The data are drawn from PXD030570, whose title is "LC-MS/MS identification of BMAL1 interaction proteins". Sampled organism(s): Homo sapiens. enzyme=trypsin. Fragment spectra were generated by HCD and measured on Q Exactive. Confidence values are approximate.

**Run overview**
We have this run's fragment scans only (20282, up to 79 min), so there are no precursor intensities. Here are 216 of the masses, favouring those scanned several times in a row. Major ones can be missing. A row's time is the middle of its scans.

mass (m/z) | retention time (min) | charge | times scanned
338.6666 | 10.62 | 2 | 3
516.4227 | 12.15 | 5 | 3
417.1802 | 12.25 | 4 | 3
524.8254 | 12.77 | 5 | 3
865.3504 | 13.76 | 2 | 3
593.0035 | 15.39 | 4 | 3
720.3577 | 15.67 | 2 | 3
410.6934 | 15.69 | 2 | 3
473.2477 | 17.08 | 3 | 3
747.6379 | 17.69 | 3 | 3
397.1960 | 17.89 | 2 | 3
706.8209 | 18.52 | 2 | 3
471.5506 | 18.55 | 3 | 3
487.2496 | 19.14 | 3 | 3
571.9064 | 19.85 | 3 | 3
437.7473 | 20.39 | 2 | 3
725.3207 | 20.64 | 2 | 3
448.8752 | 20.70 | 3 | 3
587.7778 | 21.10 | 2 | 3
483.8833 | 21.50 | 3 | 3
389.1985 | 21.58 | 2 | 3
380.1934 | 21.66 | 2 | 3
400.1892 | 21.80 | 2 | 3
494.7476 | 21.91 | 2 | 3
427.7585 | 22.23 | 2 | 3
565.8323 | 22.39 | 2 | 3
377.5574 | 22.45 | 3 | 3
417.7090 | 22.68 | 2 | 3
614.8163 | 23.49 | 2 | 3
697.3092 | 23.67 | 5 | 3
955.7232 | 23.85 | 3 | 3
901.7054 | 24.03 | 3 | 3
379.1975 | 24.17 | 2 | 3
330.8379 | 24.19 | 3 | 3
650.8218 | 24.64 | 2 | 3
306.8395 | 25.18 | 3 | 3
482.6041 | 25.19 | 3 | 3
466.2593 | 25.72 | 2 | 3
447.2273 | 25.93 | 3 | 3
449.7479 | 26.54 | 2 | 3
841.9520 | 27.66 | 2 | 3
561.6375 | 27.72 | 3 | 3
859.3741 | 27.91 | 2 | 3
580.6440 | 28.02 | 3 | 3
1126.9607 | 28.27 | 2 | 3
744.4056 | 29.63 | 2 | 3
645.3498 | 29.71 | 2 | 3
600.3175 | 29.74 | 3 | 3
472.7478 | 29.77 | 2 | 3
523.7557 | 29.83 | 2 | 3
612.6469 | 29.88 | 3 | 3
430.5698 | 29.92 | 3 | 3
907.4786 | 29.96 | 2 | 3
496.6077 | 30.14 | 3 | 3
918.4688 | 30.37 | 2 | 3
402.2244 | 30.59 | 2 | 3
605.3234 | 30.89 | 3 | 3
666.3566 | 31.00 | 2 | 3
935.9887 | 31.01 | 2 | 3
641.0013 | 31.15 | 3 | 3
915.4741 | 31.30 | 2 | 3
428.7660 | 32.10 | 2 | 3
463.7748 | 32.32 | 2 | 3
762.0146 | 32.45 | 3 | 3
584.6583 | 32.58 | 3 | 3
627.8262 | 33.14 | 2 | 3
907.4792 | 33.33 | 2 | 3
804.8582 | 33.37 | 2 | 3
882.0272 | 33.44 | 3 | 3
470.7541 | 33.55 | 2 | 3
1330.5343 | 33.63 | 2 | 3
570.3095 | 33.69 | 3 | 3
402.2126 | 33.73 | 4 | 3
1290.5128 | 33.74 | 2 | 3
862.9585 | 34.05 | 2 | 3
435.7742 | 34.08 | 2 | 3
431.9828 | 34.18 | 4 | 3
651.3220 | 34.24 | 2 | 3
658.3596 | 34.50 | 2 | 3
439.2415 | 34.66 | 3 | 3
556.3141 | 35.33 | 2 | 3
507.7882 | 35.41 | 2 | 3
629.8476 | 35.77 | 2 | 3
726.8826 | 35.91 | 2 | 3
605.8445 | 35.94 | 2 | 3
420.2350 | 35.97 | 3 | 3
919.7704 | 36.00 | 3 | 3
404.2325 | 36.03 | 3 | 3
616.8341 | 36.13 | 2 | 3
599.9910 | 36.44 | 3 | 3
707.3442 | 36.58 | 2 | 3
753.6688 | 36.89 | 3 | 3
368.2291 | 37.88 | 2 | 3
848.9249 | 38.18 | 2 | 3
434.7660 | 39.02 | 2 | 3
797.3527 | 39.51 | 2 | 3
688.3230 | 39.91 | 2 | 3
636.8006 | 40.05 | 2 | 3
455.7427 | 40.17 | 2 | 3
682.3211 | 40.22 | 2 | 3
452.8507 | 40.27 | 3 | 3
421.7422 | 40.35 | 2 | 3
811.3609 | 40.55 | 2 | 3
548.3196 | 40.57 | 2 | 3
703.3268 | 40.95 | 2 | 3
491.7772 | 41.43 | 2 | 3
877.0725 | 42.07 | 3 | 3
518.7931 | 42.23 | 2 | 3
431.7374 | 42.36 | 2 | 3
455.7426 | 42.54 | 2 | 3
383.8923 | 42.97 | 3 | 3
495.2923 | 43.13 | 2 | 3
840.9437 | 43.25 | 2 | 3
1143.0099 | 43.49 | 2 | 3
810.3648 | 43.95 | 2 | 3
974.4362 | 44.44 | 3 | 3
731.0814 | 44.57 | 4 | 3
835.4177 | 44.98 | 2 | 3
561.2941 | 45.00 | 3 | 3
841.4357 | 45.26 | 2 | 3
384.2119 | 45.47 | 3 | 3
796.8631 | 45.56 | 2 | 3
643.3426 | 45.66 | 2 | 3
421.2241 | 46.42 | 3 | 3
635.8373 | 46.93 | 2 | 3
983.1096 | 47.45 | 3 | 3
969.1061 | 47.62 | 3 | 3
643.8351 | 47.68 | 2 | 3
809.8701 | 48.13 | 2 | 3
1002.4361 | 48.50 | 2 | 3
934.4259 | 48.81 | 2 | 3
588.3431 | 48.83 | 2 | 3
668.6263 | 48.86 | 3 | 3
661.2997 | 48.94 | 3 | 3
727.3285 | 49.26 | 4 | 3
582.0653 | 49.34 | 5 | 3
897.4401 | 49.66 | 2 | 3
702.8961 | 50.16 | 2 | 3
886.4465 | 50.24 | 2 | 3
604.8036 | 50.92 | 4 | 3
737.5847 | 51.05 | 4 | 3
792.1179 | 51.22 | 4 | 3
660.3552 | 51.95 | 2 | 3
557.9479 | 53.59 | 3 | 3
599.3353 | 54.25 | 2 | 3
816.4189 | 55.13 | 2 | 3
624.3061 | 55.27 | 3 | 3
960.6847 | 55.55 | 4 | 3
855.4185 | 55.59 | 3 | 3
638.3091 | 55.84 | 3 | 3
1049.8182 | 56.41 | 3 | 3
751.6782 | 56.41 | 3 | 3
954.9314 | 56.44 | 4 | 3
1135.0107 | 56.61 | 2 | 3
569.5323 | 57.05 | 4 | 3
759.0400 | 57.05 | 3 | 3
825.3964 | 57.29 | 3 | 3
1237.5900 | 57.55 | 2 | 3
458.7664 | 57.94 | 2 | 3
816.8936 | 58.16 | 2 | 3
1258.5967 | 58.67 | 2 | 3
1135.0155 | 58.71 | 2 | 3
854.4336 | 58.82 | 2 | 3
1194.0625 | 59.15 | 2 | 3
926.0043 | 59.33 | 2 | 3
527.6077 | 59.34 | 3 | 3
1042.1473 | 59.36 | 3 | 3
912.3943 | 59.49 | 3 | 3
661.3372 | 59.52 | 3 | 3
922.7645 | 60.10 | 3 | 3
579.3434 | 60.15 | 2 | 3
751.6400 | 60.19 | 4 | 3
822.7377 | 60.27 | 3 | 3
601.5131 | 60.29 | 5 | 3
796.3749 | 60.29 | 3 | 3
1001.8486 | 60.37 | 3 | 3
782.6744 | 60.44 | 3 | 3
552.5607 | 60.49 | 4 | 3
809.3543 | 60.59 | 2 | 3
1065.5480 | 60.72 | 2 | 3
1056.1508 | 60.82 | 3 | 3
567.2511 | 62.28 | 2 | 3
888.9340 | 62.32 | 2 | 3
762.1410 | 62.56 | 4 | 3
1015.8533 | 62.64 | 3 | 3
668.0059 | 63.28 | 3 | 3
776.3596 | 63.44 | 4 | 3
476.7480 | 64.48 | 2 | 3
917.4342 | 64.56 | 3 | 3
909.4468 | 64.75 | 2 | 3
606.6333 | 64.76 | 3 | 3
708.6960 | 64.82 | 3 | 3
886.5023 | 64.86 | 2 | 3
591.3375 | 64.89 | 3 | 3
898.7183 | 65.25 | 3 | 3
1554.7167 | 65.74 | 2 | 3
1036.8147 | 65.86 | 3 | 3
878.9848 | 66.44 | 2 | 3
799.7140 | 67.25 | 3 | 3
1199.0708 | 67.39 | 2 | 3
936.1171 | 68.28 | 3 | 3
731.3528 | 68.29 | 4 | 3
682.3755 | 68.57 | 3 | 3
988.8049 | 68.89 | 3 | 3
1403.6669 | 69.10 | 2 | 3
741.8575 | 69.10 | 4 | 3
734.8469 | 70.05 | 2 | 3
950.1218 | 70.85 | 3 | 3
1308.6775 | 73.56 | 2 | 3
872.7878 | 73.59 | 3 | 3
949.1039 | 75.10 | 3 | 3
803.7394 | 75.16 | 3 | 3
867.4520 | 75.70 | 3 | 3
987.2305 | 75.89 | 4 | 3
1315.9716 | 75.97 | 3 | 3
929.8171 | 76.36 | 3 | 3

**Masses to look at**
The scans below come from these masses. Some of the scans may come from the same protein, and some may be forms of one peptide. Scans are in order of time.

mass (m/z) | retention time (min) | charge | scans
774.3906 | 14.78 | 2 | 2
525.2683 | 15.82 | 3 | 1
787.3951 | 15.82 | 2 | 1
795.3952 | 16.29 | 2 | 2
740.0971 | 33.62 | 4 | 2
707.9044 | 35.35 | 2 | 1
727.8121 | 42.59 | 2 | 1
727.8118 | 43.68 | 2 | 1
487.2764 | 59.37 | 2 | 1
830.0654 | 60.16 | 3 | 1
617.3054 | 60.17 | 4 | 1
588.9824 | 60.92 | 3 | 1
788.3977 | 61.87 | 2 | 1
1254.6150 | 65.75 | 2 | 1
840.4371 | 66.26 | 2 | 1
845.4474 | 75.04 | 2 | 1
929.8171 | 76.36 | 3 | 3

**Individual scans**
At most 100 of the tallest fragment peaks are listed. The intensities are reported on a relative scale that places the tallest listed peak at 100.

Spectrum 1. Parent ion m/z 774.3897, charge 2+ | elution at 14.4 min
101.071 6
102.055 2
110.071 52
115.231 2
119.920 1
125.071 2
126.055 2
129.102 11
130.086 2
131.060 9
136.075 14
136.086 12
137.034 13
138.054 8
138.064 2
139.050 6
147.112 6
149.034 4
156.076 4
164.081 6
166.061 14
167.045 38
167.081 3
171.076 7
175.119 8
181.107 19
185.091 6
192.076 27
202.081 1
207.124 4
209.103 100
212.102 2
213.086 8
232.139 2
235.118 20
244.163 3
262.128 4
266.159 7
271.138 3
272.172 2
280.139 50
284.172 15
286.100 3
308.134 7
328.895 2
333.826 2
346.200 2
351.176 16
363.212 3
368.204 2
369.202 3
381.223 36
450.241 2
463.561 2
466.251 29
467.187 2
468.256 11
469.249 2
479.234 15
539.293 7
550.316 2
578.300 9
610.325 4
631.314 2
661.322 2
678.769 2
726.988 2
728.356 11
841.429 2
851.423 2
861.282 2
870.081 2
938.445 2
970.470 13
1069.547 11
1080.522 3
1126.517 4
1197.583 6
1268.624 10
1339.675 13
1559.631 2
Explained peaks: 147.112 -> y1 | 284.172 -> y2 | 381.223 -> y3 | 468.256 -> y4 | 539.293 -> y5 | 610.325 -> y6 | 970.470 -> y9 | 1069.547 -> y10 | 1197.583 -> y11 | 1268.624 -> y12 | 1339.675 -> y13 | 209.103 -> b2 | 280.139 -> b3 | 351.176 -> b4 | 479.234 -> b5 | 578.300 -> b6 | 938.445 -> b9 | 1080.522 -> b11 | 129.102 -> y1-H2O | 130.086 -> y1-NH3 | 266.159 -> y2-H2O | 363.212 -> y3-H2O | 450.241 -> y4-H2O | 346.200 -> y7-H2O++ | 851.423 -> y8-H2O | 262.128 -> b3-H2O | 181.107 -> a2 | 167.081 -> internal SP-H2O | 185.091 -> internal SP | 207.124 -> internal PH-CO | 235.118 -> internal PH | 271.138 -> internal AAQ | 101.071 -> imm. Q | 110.071 -> imm. H
Hits:
#1 AHAAQVTC[Carbamidomethyl]VAASPHK (99%)
Source protein: Methylosome protein WDR77 (WDR77, Q9BQA1)

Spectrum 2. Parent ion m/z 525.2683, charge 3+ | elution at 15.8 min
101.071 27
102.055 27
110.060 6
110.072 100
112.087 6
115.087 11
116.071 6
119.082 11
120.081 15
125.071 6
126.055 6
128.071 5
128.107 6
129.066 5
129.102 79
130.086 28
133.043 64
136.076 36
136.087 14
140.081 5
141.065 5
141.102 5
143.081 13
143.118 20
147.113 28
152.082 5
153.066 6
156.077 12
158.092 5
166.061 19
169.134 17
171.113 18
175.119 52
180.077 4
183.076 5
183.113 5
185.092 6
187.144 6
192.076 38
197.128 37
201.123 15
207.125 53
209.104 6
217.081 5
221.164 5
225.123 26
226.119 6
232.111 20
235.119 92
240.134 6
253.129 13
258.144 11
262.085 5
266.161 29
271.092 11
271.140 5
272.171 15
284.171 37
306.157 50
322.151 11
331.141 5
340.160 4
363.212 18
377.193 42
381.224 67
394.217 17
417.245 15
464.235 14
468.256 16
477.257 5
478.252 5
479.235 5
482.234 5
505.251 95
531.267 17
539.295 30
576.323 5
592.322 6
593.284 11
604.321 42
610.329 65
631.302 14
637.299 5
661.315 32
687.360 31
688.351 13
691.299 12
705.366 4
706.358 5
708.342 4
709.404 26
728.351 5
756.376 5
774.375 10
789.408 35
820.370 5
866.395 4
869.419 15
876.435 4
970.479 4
Compared with scan 1, the neutral mass is about 26.02 Da heavier. Recurring here: scan 1's y1, y2, y3, y4, y5, y6 and y9. Shifted by that mass: scan 1's b2 to 235.119, b3 to 306.157, b4 to 377.193, b5 to 505.251, b6 to 604.321.
Explained peaks: 147.113 -> y1 | 284.171 -> y2 | 381.224 -> y3 | 468.256 -> y4 | 539.295 -> y5 | 610.329 -> y6 | 709.404 -> y7 | 970.479 -> y9 | 235.119 -> b2 | 306.157 -> b3 | 377.193 -> b4 | 505.251 -> b5 | 253.129 -> b5++ | 604.321 -> b6 | 705.366 -> b7 | 129.102 -> y1-H2O | 130.086 -> y1-NH3 | 266.161 -> y2-H2O | 363.212 -> y3-H2O | 226.119 -> y4-NH3++ | 592.322 -> y6-H2O | 687.360 -> b7-H2O | 637.299 -> b13-NH3++ | 207.125 -> a2 | 477.257 -> a5 | 576.323 -> a6 | 115.087 -> internal AA-CO | 143.081 -> internal AA | 143.118 -> internal VA-CO | 171.113 -> internal VA | 183.113 -> internal VT-H2O | 185.092 -> internal SP | 201.123 -> internal VT | 209.104 -> internal HA | 262.085 -> internal TC[Carbamidomethyl] | 271.140 -> internal AAQ | 322.151 -> internal SPH | 331.141 -> internal C[Carbamidomethyl]VA | 101.071 -> imm. Q | 110.072 -> imm. H | 133.043 -> imm. C(cam)
Hits:
#1 [Delta:H(2)C(2)]-AHAAQVTC[Carbamidomethyl]VAASPHK (90%)
Source protein: Methylosome protein WDR77 (WDR77, Q9BQA1)

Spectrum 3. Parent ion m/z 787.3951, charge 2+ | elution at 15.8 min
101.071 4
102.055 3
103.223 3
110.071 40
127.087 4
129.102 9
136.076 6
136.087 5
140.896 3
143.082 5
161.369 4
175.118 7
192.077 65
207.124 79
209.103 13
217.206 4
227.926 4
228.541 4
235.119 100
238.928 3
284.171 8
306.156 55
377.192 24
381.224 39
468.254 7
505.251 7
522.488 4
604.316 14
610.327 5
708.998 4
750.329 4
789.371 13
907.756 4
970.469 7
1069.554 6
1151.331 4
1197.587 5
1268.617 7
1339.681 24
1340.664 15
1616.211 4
The same neutral mass as scan 2, at another charge and at about the same time. The peaks in common include that scan's b4, b5, b6, y2, y3, y4, y6 and y9.
Explained peaks: 284.171 -> y2 | 381.224 -> y3 | 468.254 -> y4 | 610.327 -> y6 | 970.469 -> y9 | 1069.554 -> y10 | 1197.587 -> y11 | 1268.617 -> y12 | 1339.681 -> y13 | 235.119 -> b2 | 306.156 -> b3 | 377.192 -> b4 | 505.251 -> b5 | 604.316 -> b6 | 129.102 -> y1-H2O | 207.124 -> a2 | 143.082 -> internal AA | 209.103 -> internal HA | 101.071 -> imm. Q | 110.071 -> imm. H
Hits:
#1 [Delta:H(2)C(2)]-AHAAQVTC[Carbamidomethyl]VAASPHK (90%)
Source protein: Methylosome protein WDR77 (WDR77, Q9BQA1)

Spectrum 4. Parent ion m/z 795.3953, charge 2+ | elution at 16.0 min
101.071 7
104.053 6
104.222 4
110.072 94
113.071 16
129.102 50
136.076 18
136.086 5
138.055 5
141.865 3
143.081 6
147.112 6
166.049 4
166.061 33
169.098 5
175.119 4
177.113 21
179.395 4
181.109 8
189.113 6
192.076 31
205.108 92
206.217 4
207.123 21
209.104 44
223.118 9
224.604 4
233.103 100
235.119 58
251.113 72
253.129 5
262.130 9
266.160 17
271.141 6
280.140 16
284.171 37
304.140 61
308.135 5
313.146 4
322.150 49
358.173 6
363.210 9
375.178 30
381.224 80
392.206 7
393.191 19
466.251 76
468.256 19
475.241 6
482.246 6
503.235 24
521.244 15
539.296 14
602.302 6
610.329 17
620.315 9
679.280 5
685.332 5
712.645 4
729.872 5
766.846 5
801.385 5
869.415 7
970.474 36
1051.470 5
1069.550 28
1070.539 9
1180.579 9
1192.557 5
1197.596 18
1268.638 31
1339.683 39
Against scan 1, the neutral mass is about 42.01 Da heavier. The peaks in common include that scan's y4, y5, y6, y9, y10, y11, y12 and y13. Shifted by that mass: that scan's b2 to 251.113, b3 to 322.150, b4 to 393.191, b5 to 521.244, b6 to 620.315.
Explained peaks: 147.112 -> y1 | 284.171 -> y2 | 381.224 -> y3 | 468.256 -> y4 | 539.296 -> y5 | 610.329 -> y6 | 869.415 -> y8 | 970.474 -> y9 | 1069.550 -> y10 | 1197.596 -> y11 | 1268.638 -> y12 | 1339.683 -> y13 | 251.113 -> b2 | 322.150 -> b3 | 393.191 -> b4 | 521.244 -> b5 | 620.315 -> b6 | 129.102 -> y1-H2O | 266.160 -> y2-H2O | 1180.579 -> y11-NH3 | 729.872 -> y14-H2O++ | 233.103 -> b2-H2O | 304.140 -> b3-H2O | 375.178 -> b4-H2O | 503.235 -> b5-H2O | 602.302 -> b6-H2O | 1192.557 -> b12-NH3 | 223.118 -> a2 | 143.081 -> internal AA | 181.109 -> internal HA-CO | 207.123 -> internal PH-CO | 209.104 -> internal HA | 235.119 -> internal PH | 271.141 -> internal AAQ | 280.140 -> internal HAA | 101.071 -> imm. Q | 110.072 -> imm. H
Hits:
#1 [Acetyl]-AHAAQVTC[Carbamidomethyl]VAASPHK (85%)
Source protein: Methylosome protein WDR77 (WDR77, Q9BQA1)

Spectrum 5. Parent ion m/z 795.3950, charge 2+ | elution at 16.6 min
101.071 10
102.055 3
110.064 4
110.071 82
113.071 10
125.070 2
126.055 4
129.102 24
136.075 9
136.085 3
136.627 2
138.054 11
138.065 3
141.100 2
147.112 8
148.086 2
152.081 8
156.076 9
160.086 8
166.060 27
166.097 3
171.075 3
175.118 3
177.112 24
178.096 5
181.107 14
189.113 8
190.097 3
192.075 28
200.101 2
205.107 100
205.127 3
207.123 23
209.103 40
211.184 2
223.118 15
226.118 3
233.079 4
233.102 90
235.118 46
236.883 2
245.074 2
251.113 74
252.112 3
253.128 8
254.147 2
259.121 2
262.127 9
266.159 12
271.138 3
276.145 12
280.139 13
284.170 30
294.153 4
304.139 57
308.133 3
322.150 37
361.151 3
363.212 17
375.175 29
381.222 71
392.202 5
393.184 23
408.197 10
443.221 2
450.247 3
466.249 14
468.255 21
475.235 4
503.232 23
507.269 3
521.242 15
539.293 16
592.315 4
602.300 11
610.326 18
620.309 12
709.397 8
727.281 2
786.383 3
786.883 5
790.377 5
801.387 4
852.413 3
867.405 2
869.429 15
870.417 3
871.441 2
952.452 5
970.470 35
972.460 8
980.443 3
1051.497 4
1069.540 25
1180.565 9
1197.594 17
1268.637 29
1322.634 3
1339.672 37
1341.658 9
Same precursor as scan 4. Recurring here: that scan's y5, y6, y8, y9, y10, y11, y12 and y13.
Explained peaks: 147.112 -> y1 | 284.170 -> y2 | 381.222 -> y3 | 468.255 -> y4 | 539.293 -> y5 | 610.326 -> y6 | 709.397 -> y7 | 869.429 -> y8 | 970.470 -> y9 | 1069.540 -> y10 | 1197.594 -> y11 | 1268.637 -> y12 | 1339.672 -> y13 | 251.113 -> b2 | 322.150 -> b3 | 393.184 -> b4 | 521.242 -> b5 | 620.309 -> b6 | 1051.497 -> b10 | 129.102 -> y1-H2O | 266.159 -> y2-H2O | 363.212 -> y3-H2O | 450.247 -> y4-H2O | 592.315 -> y6-H2O | 952.452 -> y9-H2O | 1180.565 -> y11-NH3 | 1322.634 -> y13-NH3 | 233.102 -> b2-H2O | 304.139 -> b3-H2O | 375.175 -> b4-H2O | 503.232 -> b5-H2O | 602.300 -> b6-H2O | 223.118 -> a2 | 294.153 -> a3 | 786.383 -> precursor-H2O++ | 786.883 -> precursor-NH3++ | 181.107 -> internal HA-CO | 200.101 -> internal AQ | 207.123 -> internal PH-CO | 209.103 -> internal HA | 235.118 -> internal PH | 271.138 -> internal AAQ | 280.139 -> internal HAA | 361.151 -> internal VTC[Carbamidomethyl] | 408.197 -> internal HAAQ | 101.071 -> imm. Q | 110.071 -> imm. H
Hits:
#1 [Acetyl]-AHAAQVTC[Carbamidomethyl]VAASPHK (85%)
Source protein: Methylosome protein WDR77 (WDR77, Q9BQA1)

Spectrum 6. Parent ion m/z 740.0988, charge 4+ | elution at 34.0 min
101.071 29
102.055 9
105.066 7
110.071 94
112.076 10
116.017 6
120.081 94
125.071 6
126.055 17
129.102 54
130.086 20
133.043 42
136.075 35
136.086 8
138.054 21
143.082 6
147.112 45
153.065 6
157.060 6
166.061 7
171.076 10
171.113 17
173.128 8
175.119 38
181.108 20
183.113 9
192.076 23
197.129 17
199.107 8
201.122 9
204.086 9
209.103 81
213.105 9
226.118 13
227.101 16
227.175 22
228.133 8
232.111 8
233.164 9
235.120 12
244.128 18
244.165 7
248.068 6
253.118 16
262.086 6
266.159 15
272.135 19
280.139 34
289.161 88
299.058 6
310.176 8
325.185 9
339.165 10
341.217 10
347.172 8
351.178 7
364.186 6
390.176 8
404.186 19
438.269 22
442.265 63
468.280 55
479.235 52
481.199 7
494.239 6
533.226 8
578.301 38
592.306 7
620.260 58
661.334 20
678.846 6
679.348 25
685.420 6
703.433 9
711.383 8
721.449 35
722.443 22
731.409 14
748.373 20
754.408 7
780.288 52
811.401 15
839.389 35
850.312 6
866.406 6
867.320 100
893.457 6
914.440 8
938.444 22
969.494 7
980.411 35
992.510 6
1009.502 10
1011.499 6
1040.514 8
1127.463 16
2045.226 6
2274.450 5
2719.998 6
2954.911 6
Compared with scan 1, the neutral mass is about 1409.60 Da heavier. Recurring here: that scan's b2, b3, b4, b5, b6 and b9.
Explained peaks: 175.119 -> y1 | 289.161 -> y2 | 404.186 -> y3 | 533.226 -> y4 | 620.260 -> y5 | 780.288 -> y6 | 867.320 -> y7 | 980.411 -> y8 | 1127.463 -> y9 | 209.103 -> b2 | 280.139 -> b3 | 351.178 -> b4 | 479.235 -> b5 | 578.301 -> b6 | 679.348 -> b7 | 839.389 -> b8 | 938.444 -> b9 | 866.406 -> b17++ | 272.135 -> y2-NH3 | 661.334 -> b7-H2O | 181.108 -> a2 | 143.082 -> internal AA | 171.113 -> internal VA | 173.128 -> internal VT-CO | 183.113 -> internal VT-H2O | 201.122 -> internal VT | 228.133 -> internal QV | 235.120 -> internal PH | 244.128 -> internal KD | 248.068 -> internal SC[Carbamidomethyl] | 262.086 -> internal TC[Carbamidomethyl] | 266.159 -> internal HK | 101.071 -> imm. Q | 102.055 -> imm. E | 110.071 -> imm. H | 120.081 -> imm. F | 133.043 -> imm. C(cam)
Hits:
#1 AHAAQVTC[Carbamidomethyl]VAASPHKDSVFLSC[Carbamidomethyl]SEDNR (99%)
Source protein: Methylosome protein WDR77 (WDR77, Q9BQA1)

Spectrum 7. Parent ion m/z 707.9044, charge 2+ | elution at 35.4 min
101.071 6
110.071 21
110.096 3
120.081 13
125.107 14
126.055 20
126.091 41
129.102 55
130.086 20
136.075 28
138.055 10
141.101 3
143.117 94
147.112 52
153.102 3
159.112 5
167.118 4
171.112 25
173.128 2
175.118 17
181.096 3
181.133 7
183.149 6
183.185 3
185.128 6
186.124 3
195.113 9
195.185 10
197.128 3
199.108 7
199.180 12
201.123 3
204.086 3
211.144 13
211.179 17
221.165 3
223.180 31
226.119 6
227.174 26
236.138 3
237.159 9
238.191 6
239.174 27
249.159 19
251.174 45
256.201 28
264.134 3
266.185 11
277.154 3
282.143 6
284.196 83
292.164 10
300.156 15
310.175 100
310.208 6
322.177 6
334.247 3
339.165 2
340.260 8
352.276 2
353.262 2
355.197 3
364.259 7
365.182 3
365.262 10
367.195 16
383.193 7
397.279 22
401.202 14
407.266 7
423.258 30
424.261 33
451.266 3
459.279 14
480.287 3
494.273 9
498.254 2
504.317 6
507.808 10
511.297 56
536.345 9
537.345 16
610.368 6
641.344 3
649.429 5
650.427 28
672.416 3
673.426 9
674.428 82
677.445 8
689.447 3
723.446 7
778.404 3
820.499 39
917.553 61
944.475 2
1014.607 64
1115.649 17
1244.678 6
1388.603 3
Explained peaks: 175.118 -> y1 | 511.297 -> y5 | 610.368 -> y6 | 723.446 -> y7 | 820.499 -> y8 | 917.553 -> y9 | 459.279 -> y9++ | 1014.607 -> y10 | 507.808 -> y10++ | 1115.649 -> y11 | 1244.678 -> y12 | 300.156 -> b2 | 401.202 -> b3 | 498.254 -> b4 | 494.273 -> y5-NH3 | 282.143 -> b2-H2O | 383.193 -> b3-H2O | 143.117 -> a1 | 292.164 -> internal PPP | 310.208 -> internal PLV | 407.266 -> internal PPLV | 504.317 -> internal PPPLV | 126.091 -> imm. K(ac)-NH3
Hits:
#1 K[Acetyl]ETPPPLVPPAAR (45%)
#2 [Acetyl]-KETPPPLVPPAAR (40%)
The doubt is over which residue is modified.
Source protein: Methylosome protein WDR77 (WDR77, Q9BQA1)

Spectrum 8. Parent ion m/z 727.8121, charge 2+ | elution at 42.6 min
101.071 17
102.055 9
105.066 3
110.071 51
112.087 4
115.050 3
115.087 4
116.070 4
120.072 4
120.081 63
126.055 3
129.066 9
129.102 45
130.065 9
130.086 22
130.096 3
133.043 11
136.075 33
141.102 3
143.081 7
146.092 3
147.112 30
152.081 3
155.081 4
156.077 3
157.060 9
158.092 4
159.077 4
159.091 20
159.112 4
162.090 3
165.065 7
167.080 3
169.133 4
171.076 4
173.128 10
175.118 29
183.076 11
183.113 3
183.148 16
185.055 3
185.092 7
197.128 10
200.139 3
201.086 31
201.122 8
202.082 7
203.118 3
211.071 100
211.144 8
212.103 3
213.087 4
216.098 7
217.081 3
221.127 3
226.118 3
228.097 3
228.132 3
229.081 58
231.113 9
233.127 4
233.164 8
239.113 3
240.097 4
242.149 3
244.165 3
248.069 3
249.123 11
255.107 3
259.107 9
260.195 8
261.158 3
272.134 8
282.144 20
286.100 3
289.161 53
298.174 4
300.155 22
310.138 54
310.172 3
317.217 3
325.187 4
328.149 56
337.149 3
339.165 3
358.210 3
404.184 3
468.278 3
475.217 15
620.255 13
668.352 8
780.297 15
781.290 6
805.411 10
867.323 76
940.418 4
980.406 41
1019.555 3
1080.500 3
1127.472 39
Compared with scan 6, the neutral mass is about 1502.76 Da lighter. Recurring here: scan 6's y1, y2, y3, y5, y6, y7, y8 and y9.
Explained peaks: 175.118 -> y1 | 289.161 -> y2 | 404.184 -> y3 | 620.255 -> y5 | 780.297 -> y6 | 867.323 -> y7 | 980.406 -> y8 | 1127.472 -> y9 | 229.081 -> b2 | 328.149 -> b3 | 475.217 -> b4 | 158.092 -> y1-NH3 | 272.134 -> y2-NH3 | 211.071 -> b2-H2O | 310.138 -> b3-H2O | 201.086 -> a2 | 300.155 -> a3 | 173.128 -> internal LS-CO | 183.113 -> internal LS-H2O | 201.122 -> internal LS | 217.081 -> internal SE | 233.164 -> internal FL-CO | 248.069 -> internal SC[Carbamidomethyl] | 261.158 -> internal FL | 102.055 -> imm. E | 112.087 -> imm. R-NH3 | 120.081 -> imm. F | 133.043 -> imm. C(cam)
Hits:
#1 [Delta:H(2)C(2)]-DSVFLSC[Carbamidomethyl]SEDNR (85%)
Source protein: Methylosome protein WDR77 (WDR77, Q9BQA1)

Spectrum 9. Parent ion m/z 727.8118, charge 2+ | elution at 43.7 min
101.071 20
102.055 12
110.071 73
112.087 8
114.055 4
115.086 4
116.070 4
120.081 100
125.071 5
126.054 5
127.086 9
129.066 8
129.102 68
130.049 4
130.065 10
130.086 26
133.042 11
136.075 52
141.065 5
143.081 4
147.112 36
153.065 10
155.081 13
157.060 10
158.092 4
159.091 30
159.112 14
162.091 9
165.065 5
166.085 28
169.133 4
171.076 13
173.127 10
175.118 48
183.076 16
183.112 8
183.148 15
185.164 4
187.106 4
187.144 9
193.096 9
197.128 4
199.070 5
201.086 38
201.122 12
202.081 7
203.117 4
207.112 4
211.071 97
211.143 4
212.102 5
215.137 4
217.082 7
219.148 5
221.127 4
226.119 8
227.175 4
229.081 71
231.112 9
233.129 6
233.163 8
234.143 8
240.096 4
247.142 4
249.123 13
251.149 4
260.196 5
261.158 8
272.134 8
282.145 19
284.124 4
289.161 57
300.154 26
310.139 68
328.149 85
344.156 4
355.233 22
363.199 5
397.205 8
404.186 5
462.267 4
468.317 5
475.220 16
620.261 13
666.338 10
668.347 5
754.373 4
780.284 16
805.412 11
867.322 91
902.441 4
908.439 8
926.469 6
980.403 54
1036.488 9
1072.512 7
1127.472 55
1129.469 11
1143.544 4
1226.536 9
The same precursor as scan 8. Shared peaks include that scan's y1, y2, y3, y5, y6, y7, y8 and y9.
Explained peaks: 175.118 -> y1 | 289.161 -> y2 | 404.186 -> y3 | 620.261 -> y5 | 780.284 -> y6 | 867.322 -> y7 | 980.403 -> y8 | 1127.472 -> y9 | 1226.536 -> y10 | 229.081 -> b2 | 328.149 -> b3 | 475.220 -> b4 | 158.092 -> y1-NH3 | 272.134 -> y2-NH3 | 211.071 -> b2-H2O | 310.139 -> b3-H2O | 114.055 -> a1 | 201.086 -> a2 | 300.154 -> a3 | 159.112 -> internal SV-CO | 173.127 -> internal LS-CO | 183.112 -> internal LS-H2O | 187.106 -> internal SV | 199.070 -> internal SE-H2O | 201.122 -> internal LS | 217.082 -> internal SE | 219.148 -> internal VF-CO | 233.163 -> internal FL-CO | 247.142 -> internal VF | 261.158 -> internal FL | 102.055 -> imm. E | 112.087 -> imm. R-NH3 | 120.081 -> imm. F | 133.042 -> imm. C(cam)
Hits:
#1 [Delta:H(2)C(2)]-DSVFLSC[Carbamidomethyl]SEDNR (85%)
Source protein: Methylosome protein WDR77 (WDR77, Q9BQA1)

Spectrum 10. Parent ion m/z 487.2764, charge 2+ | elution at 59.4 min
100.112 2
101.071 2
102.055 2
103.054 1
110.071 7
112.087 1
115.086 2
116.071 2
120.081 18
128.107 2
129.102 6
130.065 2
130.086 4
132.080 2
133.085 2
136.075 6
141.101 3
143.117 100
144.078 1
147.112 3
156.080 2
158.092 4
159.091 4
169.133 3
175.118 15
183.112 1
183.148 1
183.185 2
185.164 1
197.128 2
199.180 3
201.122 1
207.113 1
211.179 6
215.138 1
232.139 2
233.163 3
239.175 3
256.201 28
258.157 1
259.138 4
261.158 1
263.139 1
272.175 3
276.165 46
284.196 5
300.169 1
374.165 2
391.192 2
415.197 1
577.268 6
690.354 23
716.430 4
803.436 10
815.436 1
Explained peaks: 175.118 -> y1 | 276.165 -> y2 | 391.192 -> y3 | 577.268 -> y4 | 690.354 -> y5 | 803.436 -> y6 | 284.196 -> b2 | 158.092 -> y1-NH3 | 258.157 -> y2-H2O | 259.138 -> y2-NH3 | 374.165 -> y3-NH3 | 143.117 -> a1 | 256.201 -> a2 | 272.175 -> internal LW-CO | 300.169 -> internal LW | 415.197 -> internal LWD | 112.087 -> imm. R-NH3 | 159.091 -> imm. W
Hits:
#1 [Carbamidomethyl]-ILLWDTR (90%)
Source protein: Methylosome protein WDR77 (WDR77, Q9BQA1) (or a close relative)

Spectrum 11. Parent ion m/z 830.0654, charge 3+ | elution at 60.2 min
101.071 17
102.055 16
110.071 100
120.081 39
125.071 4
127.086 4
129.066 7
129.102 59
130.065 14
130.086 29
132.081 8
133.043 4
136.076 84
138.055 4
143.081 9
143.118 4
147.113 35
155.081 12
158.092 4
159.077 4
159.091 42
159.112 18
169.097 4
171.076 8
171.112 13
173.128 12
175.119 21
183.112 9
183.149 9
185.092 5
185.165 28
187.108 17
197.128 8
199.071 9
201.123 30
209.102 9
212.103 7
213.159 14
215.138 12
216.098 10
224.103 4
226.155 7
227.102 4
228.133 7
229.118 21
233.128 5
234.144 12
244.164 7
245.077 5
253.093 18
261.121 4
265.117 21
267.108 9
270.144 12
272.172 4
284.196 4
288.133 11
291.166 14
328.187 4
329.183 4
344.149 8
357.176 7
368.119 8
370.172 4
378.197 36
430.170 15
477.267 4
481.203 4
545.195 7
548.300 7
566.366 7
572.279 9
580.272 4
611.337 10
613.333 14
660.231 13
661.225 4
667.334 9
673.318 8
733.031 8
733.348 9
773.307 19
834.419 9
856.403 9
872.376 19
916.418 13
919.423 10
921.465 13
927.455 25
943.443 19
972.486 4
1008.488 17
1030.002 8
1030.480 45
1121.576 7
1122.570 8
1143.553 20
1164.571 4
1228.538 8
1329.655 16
Explained peaks: no ion series assigned
Hits: none found

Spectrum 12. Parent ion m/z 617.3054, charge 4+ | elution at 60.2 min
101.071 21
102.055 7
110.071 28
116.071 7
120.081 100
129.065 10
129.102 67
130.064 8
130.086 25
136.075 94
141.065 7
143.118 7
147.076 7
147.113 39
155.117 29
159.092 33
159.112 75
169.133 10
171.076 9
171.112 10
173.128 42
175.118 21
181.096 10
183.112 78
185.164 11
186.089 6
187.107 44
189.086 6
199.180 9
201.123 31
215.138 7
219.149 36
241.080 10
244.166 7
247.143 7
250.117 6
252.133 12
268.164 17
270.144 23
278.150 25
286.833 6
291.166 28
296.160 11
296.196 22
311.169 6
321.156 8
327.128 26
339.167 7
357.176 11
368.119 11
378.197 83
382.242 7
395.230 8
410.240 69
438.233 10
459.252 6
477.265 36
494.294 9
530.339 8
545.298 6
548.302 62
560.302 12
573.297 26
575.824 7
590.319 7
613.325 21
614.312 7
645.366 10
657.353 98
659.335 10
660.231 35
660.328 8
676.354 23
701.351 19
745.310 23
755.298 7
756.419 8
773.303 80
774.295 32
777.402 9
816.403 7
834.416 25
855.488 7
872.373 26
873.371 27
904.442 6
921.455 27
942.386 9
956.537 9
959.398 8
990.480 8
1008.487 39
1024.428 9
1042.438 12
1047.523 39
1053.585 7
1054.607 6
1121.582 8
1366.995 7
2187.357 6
Explained peaks: 147.113 -> y1 | 291.166 -> y3 | 378.197 -> y4 | 477.265 -> y5 | 548.302 -> y6 | 676.354 -> y7 | 777.402 -> y8 | 834.416 -> y9 | 921.455 -> y10 | 1008.487 -> y11 | 1121.582 -> y12 | 660.231 -> b5 | 773.303 -> b6 | 872.373 -> b7 | 959.398 -> b8 | 129.102 -> y1-H2O | 130.086 -> y1-NH3 | 459.252 -> y5-H2O | 659.335 -> y7-NH3 | 816.403 -> y9-H2O | 904.442 -> y10-NH3 | 990.480 -> y11-H2O | 755.298 -> b6-H2O | 1042.438 -> b9-H2O | 745.310 -> a6 | 368.119 -> internal HDD | 101.071 -> imm. Q | 102.055 -> imm. E | 110.071 -> imm. H | 136.075 -> imm. Y | 873.371 -> b7 isotope
Hits:
#1 YEHDDIVSTVSVLSSGTQAVSGSK (99%)
Source protein: Methylosome protein WDR77 (WDR77, Q9BQA1)

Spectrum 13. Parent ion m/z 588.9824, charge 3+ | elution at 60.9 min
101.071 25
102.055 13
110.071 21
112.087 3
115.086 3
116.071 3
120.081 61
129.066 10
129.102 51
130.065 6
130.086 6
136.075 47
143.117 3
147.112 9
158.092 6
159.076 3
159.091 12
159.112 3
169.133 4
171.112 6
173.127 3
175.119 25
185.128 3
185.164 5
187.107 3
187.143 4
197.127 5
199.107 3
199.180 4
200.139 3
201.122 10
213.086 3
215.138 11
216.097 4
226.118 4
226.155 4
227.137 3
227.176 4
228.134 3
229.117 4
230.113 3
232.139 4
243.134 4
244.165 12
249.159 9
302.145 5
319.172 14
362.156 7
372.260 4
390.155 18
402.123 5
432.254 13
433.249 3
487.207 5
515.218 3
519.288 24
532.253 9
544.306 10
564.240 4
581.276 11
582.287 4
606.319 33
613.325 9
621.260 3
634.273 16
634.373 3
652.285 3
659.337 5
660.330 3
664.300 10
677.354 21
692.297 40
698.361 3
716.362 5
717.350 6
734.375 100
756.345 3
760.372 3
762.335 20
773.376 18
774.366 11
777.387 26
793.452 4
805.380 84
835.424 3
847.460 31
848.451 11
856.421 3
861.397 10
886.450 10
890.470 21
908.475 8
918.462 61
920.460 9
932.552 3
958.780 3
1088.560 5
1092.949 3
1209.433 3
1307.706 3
Explained peaks: 175.119 -> y1 | 232.139 -> y2 | 319.172 -> y3 | 432.254 -> y4 | 519.288 -> y5 | 606.319 -> y6 | 677.354 -> y7 | 734.375 -> y8 | 847.460 -> y9 | 564.240 -> b4 | 621.260 -> b5 | 692.297 -> b6 | 805.380 -> b7 | 918.462 -> b8 | 1088.560 -> b10 | 158.092 -> y1-NH3 | 302.145 -> y3-NH3 | 659.337 -> y7-H2O | 660.330 -> y7-NH3 | 716.362 -> y8-H2O | 717.350 -> y8-NH3 | 664.300 -> a6 | 777.387 -> a7 | 890.470 -> a8 | 101.071 -> internal GA-CO | 129.066 -> internal GA | 143.117 -> internal LG-CO | 159.076 -> internal AS | 171.112 -> internal LG | 173.127 -> internal SL-CO | 185.128 -> internal AL | 199.180 -> internal LL-CO | 201.122 -> internal SL | 216.097 -> internal GAS | 227.176 -> internal LL | 112.087 -> imm. R-NH3 | 136.075 -> imm. Y
Hits:
#1 [Acetyl]-YRSDGALLLGASSLSGR (80%)
Source protein: Methylosome protein WDR77 (WDR77, Q9BQA1), if the peptide is right

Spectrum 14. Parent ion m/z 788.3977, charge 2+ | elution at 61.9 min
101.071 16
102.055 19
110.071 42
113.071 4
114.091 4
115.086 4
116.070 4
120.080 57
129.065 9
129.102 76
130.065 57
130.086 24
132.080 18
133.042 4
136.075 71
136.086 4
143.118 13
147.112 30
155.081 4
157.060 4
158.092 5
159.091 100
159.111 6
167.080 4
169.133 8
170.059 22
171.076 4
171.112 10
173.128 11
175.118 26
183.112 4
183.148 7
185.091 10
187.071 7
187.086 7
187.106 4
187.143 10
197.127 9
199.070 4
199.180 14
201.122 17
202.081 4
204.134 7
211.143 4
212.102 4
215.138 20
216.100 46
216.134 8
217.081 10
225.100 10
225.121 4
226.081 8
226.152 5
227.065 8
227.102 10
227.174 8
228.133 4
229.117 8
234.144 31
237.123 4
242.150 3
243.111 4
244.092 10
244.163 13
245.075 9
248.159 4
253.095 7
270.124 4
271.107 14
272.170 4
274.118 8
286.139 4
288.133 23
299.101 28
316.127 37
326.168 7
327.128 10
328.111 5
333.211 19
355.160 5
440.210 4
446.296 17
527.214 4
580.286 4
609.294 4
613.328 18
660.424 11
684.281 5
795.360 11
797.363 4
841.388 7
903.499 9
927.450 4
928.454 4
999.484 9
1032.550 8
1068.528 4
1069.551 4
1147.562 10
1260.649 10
Explained peaks: 147.112 -> y1 | 234.144 -> y2 | 333.211 -> y3 | 446.296 -> y4 | 660.424 -> y6 | 903.499 -> y8 | 1032.550 -> y9 | 1147.562 -> y10 | 1260.649 -> y11 | 316.127 -> b2 | 129.102 -> y1-H2O | 130.086 -> y1-NH3 | 216.134 -> y2-H2O | 288.133 -> a2 | 102.055 -> imm. E | 159.091 -> imm. W
Hits:
#1 WELDENETLIVSK (99%)
Source protein: Methylosome protein WDR77 (WDR77, Q9BQA1)

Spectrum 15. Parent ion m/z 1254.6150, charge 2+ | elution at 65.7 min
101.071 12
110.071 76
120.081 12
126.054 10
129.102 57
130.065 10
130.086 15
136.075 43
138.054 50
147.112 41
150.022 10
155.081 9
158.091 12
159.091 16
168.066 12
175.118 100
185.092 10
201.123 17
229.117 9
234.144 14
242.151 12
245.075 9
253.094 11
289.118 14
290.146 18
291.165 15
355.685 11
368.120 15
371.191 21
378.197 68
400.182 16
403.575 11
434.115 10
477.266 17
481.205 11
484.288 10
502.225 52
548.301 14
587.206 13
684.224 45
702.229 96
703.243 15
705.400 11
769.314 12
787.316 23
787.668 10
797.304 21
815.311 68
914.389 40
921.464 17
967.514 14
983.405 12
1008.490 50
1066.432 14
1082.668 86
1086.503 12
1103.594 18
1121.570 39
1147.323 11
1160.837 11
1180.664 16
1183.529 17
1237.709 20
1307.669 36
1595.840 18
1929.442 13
Relative to scan 12, the neutral mass is about 42.02 Da heavier. Recurring here: that scan's y1, y3, y4, y5, y6, y10, y11 and y12. Moved by the same mass: that scan's b6 to 815.311, b7 to 914.389.
Explained peaks: 147.112 -> y1 | 234.144 -> y2 | 291.165 -> y3 | 378.197 -> y4 | 477.266 -> y5 | 548.301 -> y6 | 921.464 -> y10 | 1008.490 -> y11 | 1121.570 -> y12 | 1307.669 -> y14 | 587.206 -> b4 | 702.229 -> b5 | 815.311 -> b6 | 914.389 -> b7 | 129.102 -> y1-H2O | 130.086 -> y1-NH3 | 684.224 -> b5-H2O | 797.304 -> b6-H2O | 983.405 -> b8-H2O | 1183.529 -> b10-H2O | 201.123 -> internal TV | 229.117 -> internal DI | 253.094 -> internal HD | 368.120 -> internal HDD | 481.205 -> internal HDDI | 101.071 -> imm. Q | 110.071 -> imm. H | 136.075 -> imm. Y
Hits:
#1 [Acetyl]-YEHDDIVSTVSVLSSGTQAVSGSK (85%)
Source protein: Methylosome protein WDR77 (WDR77, Q9BQA1)

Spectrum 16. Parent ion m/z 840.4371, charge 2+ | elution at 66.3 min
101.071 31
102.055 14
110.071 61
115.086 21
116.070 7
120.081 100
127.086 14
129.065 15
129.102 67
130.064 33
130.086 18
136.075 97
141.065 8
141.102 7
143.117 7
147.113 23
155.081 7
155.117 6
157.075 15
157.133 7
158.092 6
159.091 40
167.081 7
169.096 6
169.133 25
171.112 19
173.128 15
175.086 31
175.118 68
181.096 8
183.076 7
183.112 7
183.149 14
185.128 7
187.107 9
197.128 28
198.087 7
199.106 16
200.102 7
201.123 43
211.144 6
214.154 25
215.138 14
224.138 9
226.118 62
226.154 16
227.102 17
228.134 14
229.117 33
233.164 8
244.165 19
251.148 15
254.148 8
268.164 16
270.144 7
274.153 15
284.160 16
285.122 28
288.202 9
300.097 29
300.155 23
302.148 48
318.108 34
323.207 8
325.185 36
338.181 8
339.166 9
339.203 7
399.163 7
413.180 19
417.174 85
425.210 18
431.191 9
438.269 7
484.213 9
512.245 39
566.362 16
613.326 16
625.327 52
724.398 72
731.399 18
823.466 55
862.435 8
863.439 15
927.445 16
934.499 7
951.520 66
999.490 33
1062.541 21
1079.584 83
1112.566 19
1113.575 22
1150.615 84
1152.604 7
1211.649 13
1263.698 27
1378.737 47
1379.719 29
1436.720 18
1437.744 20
Explained peaks: 175.118 -> y1 | 338.181 -> y2 | 425.210 -> y3 | 512.245 -> y4 | 625.327 -> y5 | 724.398 -> y6 | 823.466 -> y7 | 951.520 -> y8 | 1079.584 -> y9 | 1150.615 -> y10 | 1263.698 -> y11 | 1378.737 -> y12 | 302.148 -> b2 | 417.174 -> b3 | 158.092 -> y1-NH3 | 934.499 -> y8-NH3 | 1062.541 -> y9-NH3 | 399.163 -> b3-H2O | 274.153 -> a2 | 300.155 -> internal DLA | 431.191 -> internal W[Oxidation]DL | 101.071 -> imm. Q | 136.075 -> imm. Y | 159.091 -> imm. W
Hits:
#1 VW[Oxidation]DLAQQVVLSSYR (70%)
Source protein: Methylosome protein WDR77 (WDR77, Q9BQA1), if the peptide is right

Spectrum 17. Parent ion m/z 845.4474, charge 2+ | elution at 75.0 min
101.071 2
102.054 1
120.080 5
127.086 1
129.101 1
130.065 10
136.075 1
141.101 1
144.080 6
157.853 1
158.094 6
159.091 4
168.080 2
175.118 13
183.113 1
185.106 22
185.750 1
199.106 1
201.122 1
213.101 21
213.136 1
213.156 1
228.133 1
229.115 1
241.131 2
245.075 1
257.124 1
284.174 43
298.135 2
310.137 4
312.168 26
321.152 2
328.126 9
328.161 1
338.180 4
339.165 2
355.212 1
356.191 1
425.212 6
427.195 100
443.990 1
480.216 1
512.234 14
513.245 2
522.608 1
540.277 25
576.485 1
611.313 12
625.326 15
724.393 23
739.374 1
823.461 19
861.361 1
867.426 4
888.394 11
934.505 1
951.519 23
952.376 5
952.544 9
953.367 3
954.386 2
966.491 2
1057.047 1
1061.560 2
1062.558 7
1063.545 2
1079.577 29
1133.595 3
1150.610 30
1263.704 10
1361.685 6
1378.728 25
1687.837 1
Explained peaks: 175.118 -> y1 | 338.180 -> y2 | 425.212 -> y3 | 625.326 -> y5 | 724.393 -> y6 | 823.461 -> y7 | 951.519 -> y8 | 1079.577 -> y9 | 1150.610 -> y10 | 1263.704 -> y11 | 1378.728 -> y12 | 312.168 -> b2 | 427.195 -> b3 | 540.277 -> b4 | 611.313 -> b5 | 739.374 -> b6 | 867.426 -> b7 | 966.491 -> b8 | 321.152 -> y2-NH3 | 1061.560 -> y9-H2O | 1062.558 -> y9-NH3 | 1133.595 -> y10-NH3 | 1361.685 -> y12-NH3 | 284.174 -> a2 | 183.113 -> internal LS-H2O | 201.122 -> internal LS | 213.156 -> internal VL | 228.133 -> internal QV | 229.115 -> internal DL | 257.124 -> internal QQ | 328.161 -> internal AQQ | 356.191 -> internal QQV | 101.071 -> imm. Q | 136.075 -> imm. Y | 159.091 -> imm. W
Hits:
#1 [Delta:H(2)C(2)]-VWDLAQQVVLSSYR (85%)
Source protein: Methylosome protein WDR77 (WDR77, Q9BQA1)

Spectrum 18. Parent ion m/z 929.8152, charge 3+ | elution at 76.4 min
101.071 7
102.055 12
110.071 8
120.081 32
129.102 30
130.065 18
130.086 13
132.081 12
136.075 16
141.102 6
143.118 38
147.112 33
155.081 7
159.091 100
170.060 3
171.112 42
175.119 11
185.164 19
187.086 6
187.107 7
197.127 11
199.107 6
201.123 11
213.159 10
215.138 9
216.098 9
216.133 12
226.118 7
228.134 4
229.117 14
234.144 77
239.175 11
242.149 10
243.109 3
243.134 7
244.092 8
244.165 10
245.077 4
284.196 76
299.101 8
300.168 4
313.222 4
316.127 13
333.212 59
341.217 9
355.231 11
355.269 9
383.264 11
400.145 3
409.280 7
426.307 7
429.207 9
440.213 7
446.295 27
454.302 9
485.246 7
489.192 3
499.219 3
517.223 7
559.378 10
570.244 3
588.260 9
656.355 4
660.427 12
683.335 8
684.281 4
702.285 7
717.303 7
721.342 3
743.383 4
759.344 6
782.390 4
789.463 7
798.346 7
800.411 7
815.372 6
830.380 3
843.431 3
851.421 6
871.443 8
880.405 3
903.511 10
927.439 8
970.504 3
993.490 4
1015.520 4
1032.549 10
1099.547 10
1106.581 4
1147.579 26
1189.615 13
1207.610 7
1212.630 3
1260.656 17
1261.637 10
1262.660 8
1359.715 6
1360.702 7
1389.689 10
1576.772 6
Against scan 14, the neutral mass is about 1211.64 Da heavier. The peaks in common include scan 14's y2, y3, y4, y6, y8, y9, y10 and y11.
Explained peaks: 147.112 -> y1 | 234.144 -> y2 | 333.212 -> y3 | 446.295 -> y4 | 559.378 -> y5 | 660.427 -> y6 | 789.463 -> y7 | 903.511 -> y8 | 1032.549 -> y9 | 1147.579 -> y10 | 1260.656 -> y11 | 1389.689 -> y12 | 171.112 -> b2 | 284.196 -> b3 | 383.264 -> b4 | 454.302 -> b5 | 656.355 -> b7 | 743.383 -> b8 | 800.411 -> b9 | 871.443 -> b10 | 970.504 -> b11 | 1099.547 -> b12 | 1212.630 -> b13 | 129.102 -> y1-H2O | 130.086 -> y1-NH3 | 216.133 -> y2-H2O | 215.138 -> y4-NH3++ | 1015.520 -> y9-NH3 | 782.390 -> b9-H2O | 143.118 -> a2 | 355.269 -> a4 | 426.307 -> a5 | 185.164 -> internal LV-CO | 187.107 -> internal VS | 201.123 -> internal VE-CO | 213.159 -> internal LV | 216.098 -> internal SGA | 228.134 -> internal GAV | 229.117 -> internal VE | 243.134 -> internal EL | 244.092 -> internal EN | 245.077 -> internal DE | 300.168 -> internal LW | 316.127 -> internal WE | 102.055 -> imm. E | 159.091 -> imm. W
Hits:
#1 GILVASDSGAVELWELDENETLIVSK (99%)
Source protein: Methylosome protein WDR77 (WDR77, Q9BQA1)

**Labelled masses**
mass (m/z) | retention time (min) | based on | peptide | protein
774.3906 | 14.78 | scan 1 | AHAAQVTC[Carbamidomethyl]VAASPHK | WDR77
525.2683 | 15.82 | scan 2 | [Delta:H(2)C(2)]-AHAAQVTC[Carbamidomethyl]VAASPHK | WDR77
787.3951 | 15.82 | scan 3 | [Delta:H(2)C(2)]-AHAAQVTC[Carbamidomethyl]VAASPHK | WDR77
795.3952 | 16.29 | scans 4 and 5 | [Acetyl]-AHAAQVTC[Carbamidomethyl]VAASPHK | WDR77
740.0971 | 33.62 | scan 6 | AHAAQVTC[Carbamidomethyl]VAASPHKDSVFLSC[Carbamidomethyl]SEDNR | WDR77
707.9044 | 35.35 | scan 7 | K[Acetyl]ETPPPLVPPAAR (site uncertain) | WDR77
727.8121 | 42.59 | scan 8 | [Delta:H(2)C(2)]-DSVFLSC[Carbamidomethyl]SEDNR | WDR77
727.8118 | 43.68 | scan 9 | [Delta:H(2)C(2)]-DSVFLSC[Carbamidomethyl]SEDNR | WDR77
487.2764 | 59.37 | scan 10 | [Carbamidomethyl]-ILLWDTR | WDR77 (or a close relative)
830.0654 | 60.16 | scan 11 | no label | -
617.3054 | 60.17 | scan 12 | YEHDDIVSTVSVLSSGTQAVSGSK | WDR77
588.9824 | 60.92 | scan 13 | [Acetyl]-YRSDGALLLGASSLSGR (uncertain) | WDR77, if the peptide is right
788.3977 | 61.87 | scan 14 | WELDENETLIVSK | WDR77
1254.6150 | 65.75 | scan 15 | [Acetyl]-YEHDDIVSTVSVLSSGTQAVSGSK | WDR77
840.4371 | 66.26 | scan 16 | VW[Oxidation]DLAQQVVLSSYR (uncertain) | WDR77, if the peptide is right
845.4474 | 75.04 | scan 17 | [Delta:H(2)C(2)]-VWDLAQQVVLSSYR | WDR77
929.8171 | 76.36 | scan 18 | GILVASDSGAVELWELDENETLIVSK | WDR77

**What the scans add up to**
- Scans 1, 2, 3, 4, 5, 6, 7, 8, 9, 10, 12, 14, 15, 17 and 18: 9 peptides of Methylosome protein WDR77 (WDR77, Q9BQA1). These scans cover residues 3-15, 93-118, 122-145 and 151-198 of its 342 residues. 1 of the peptides could also come from a close relative. Scans 13 and 16 may belong here too.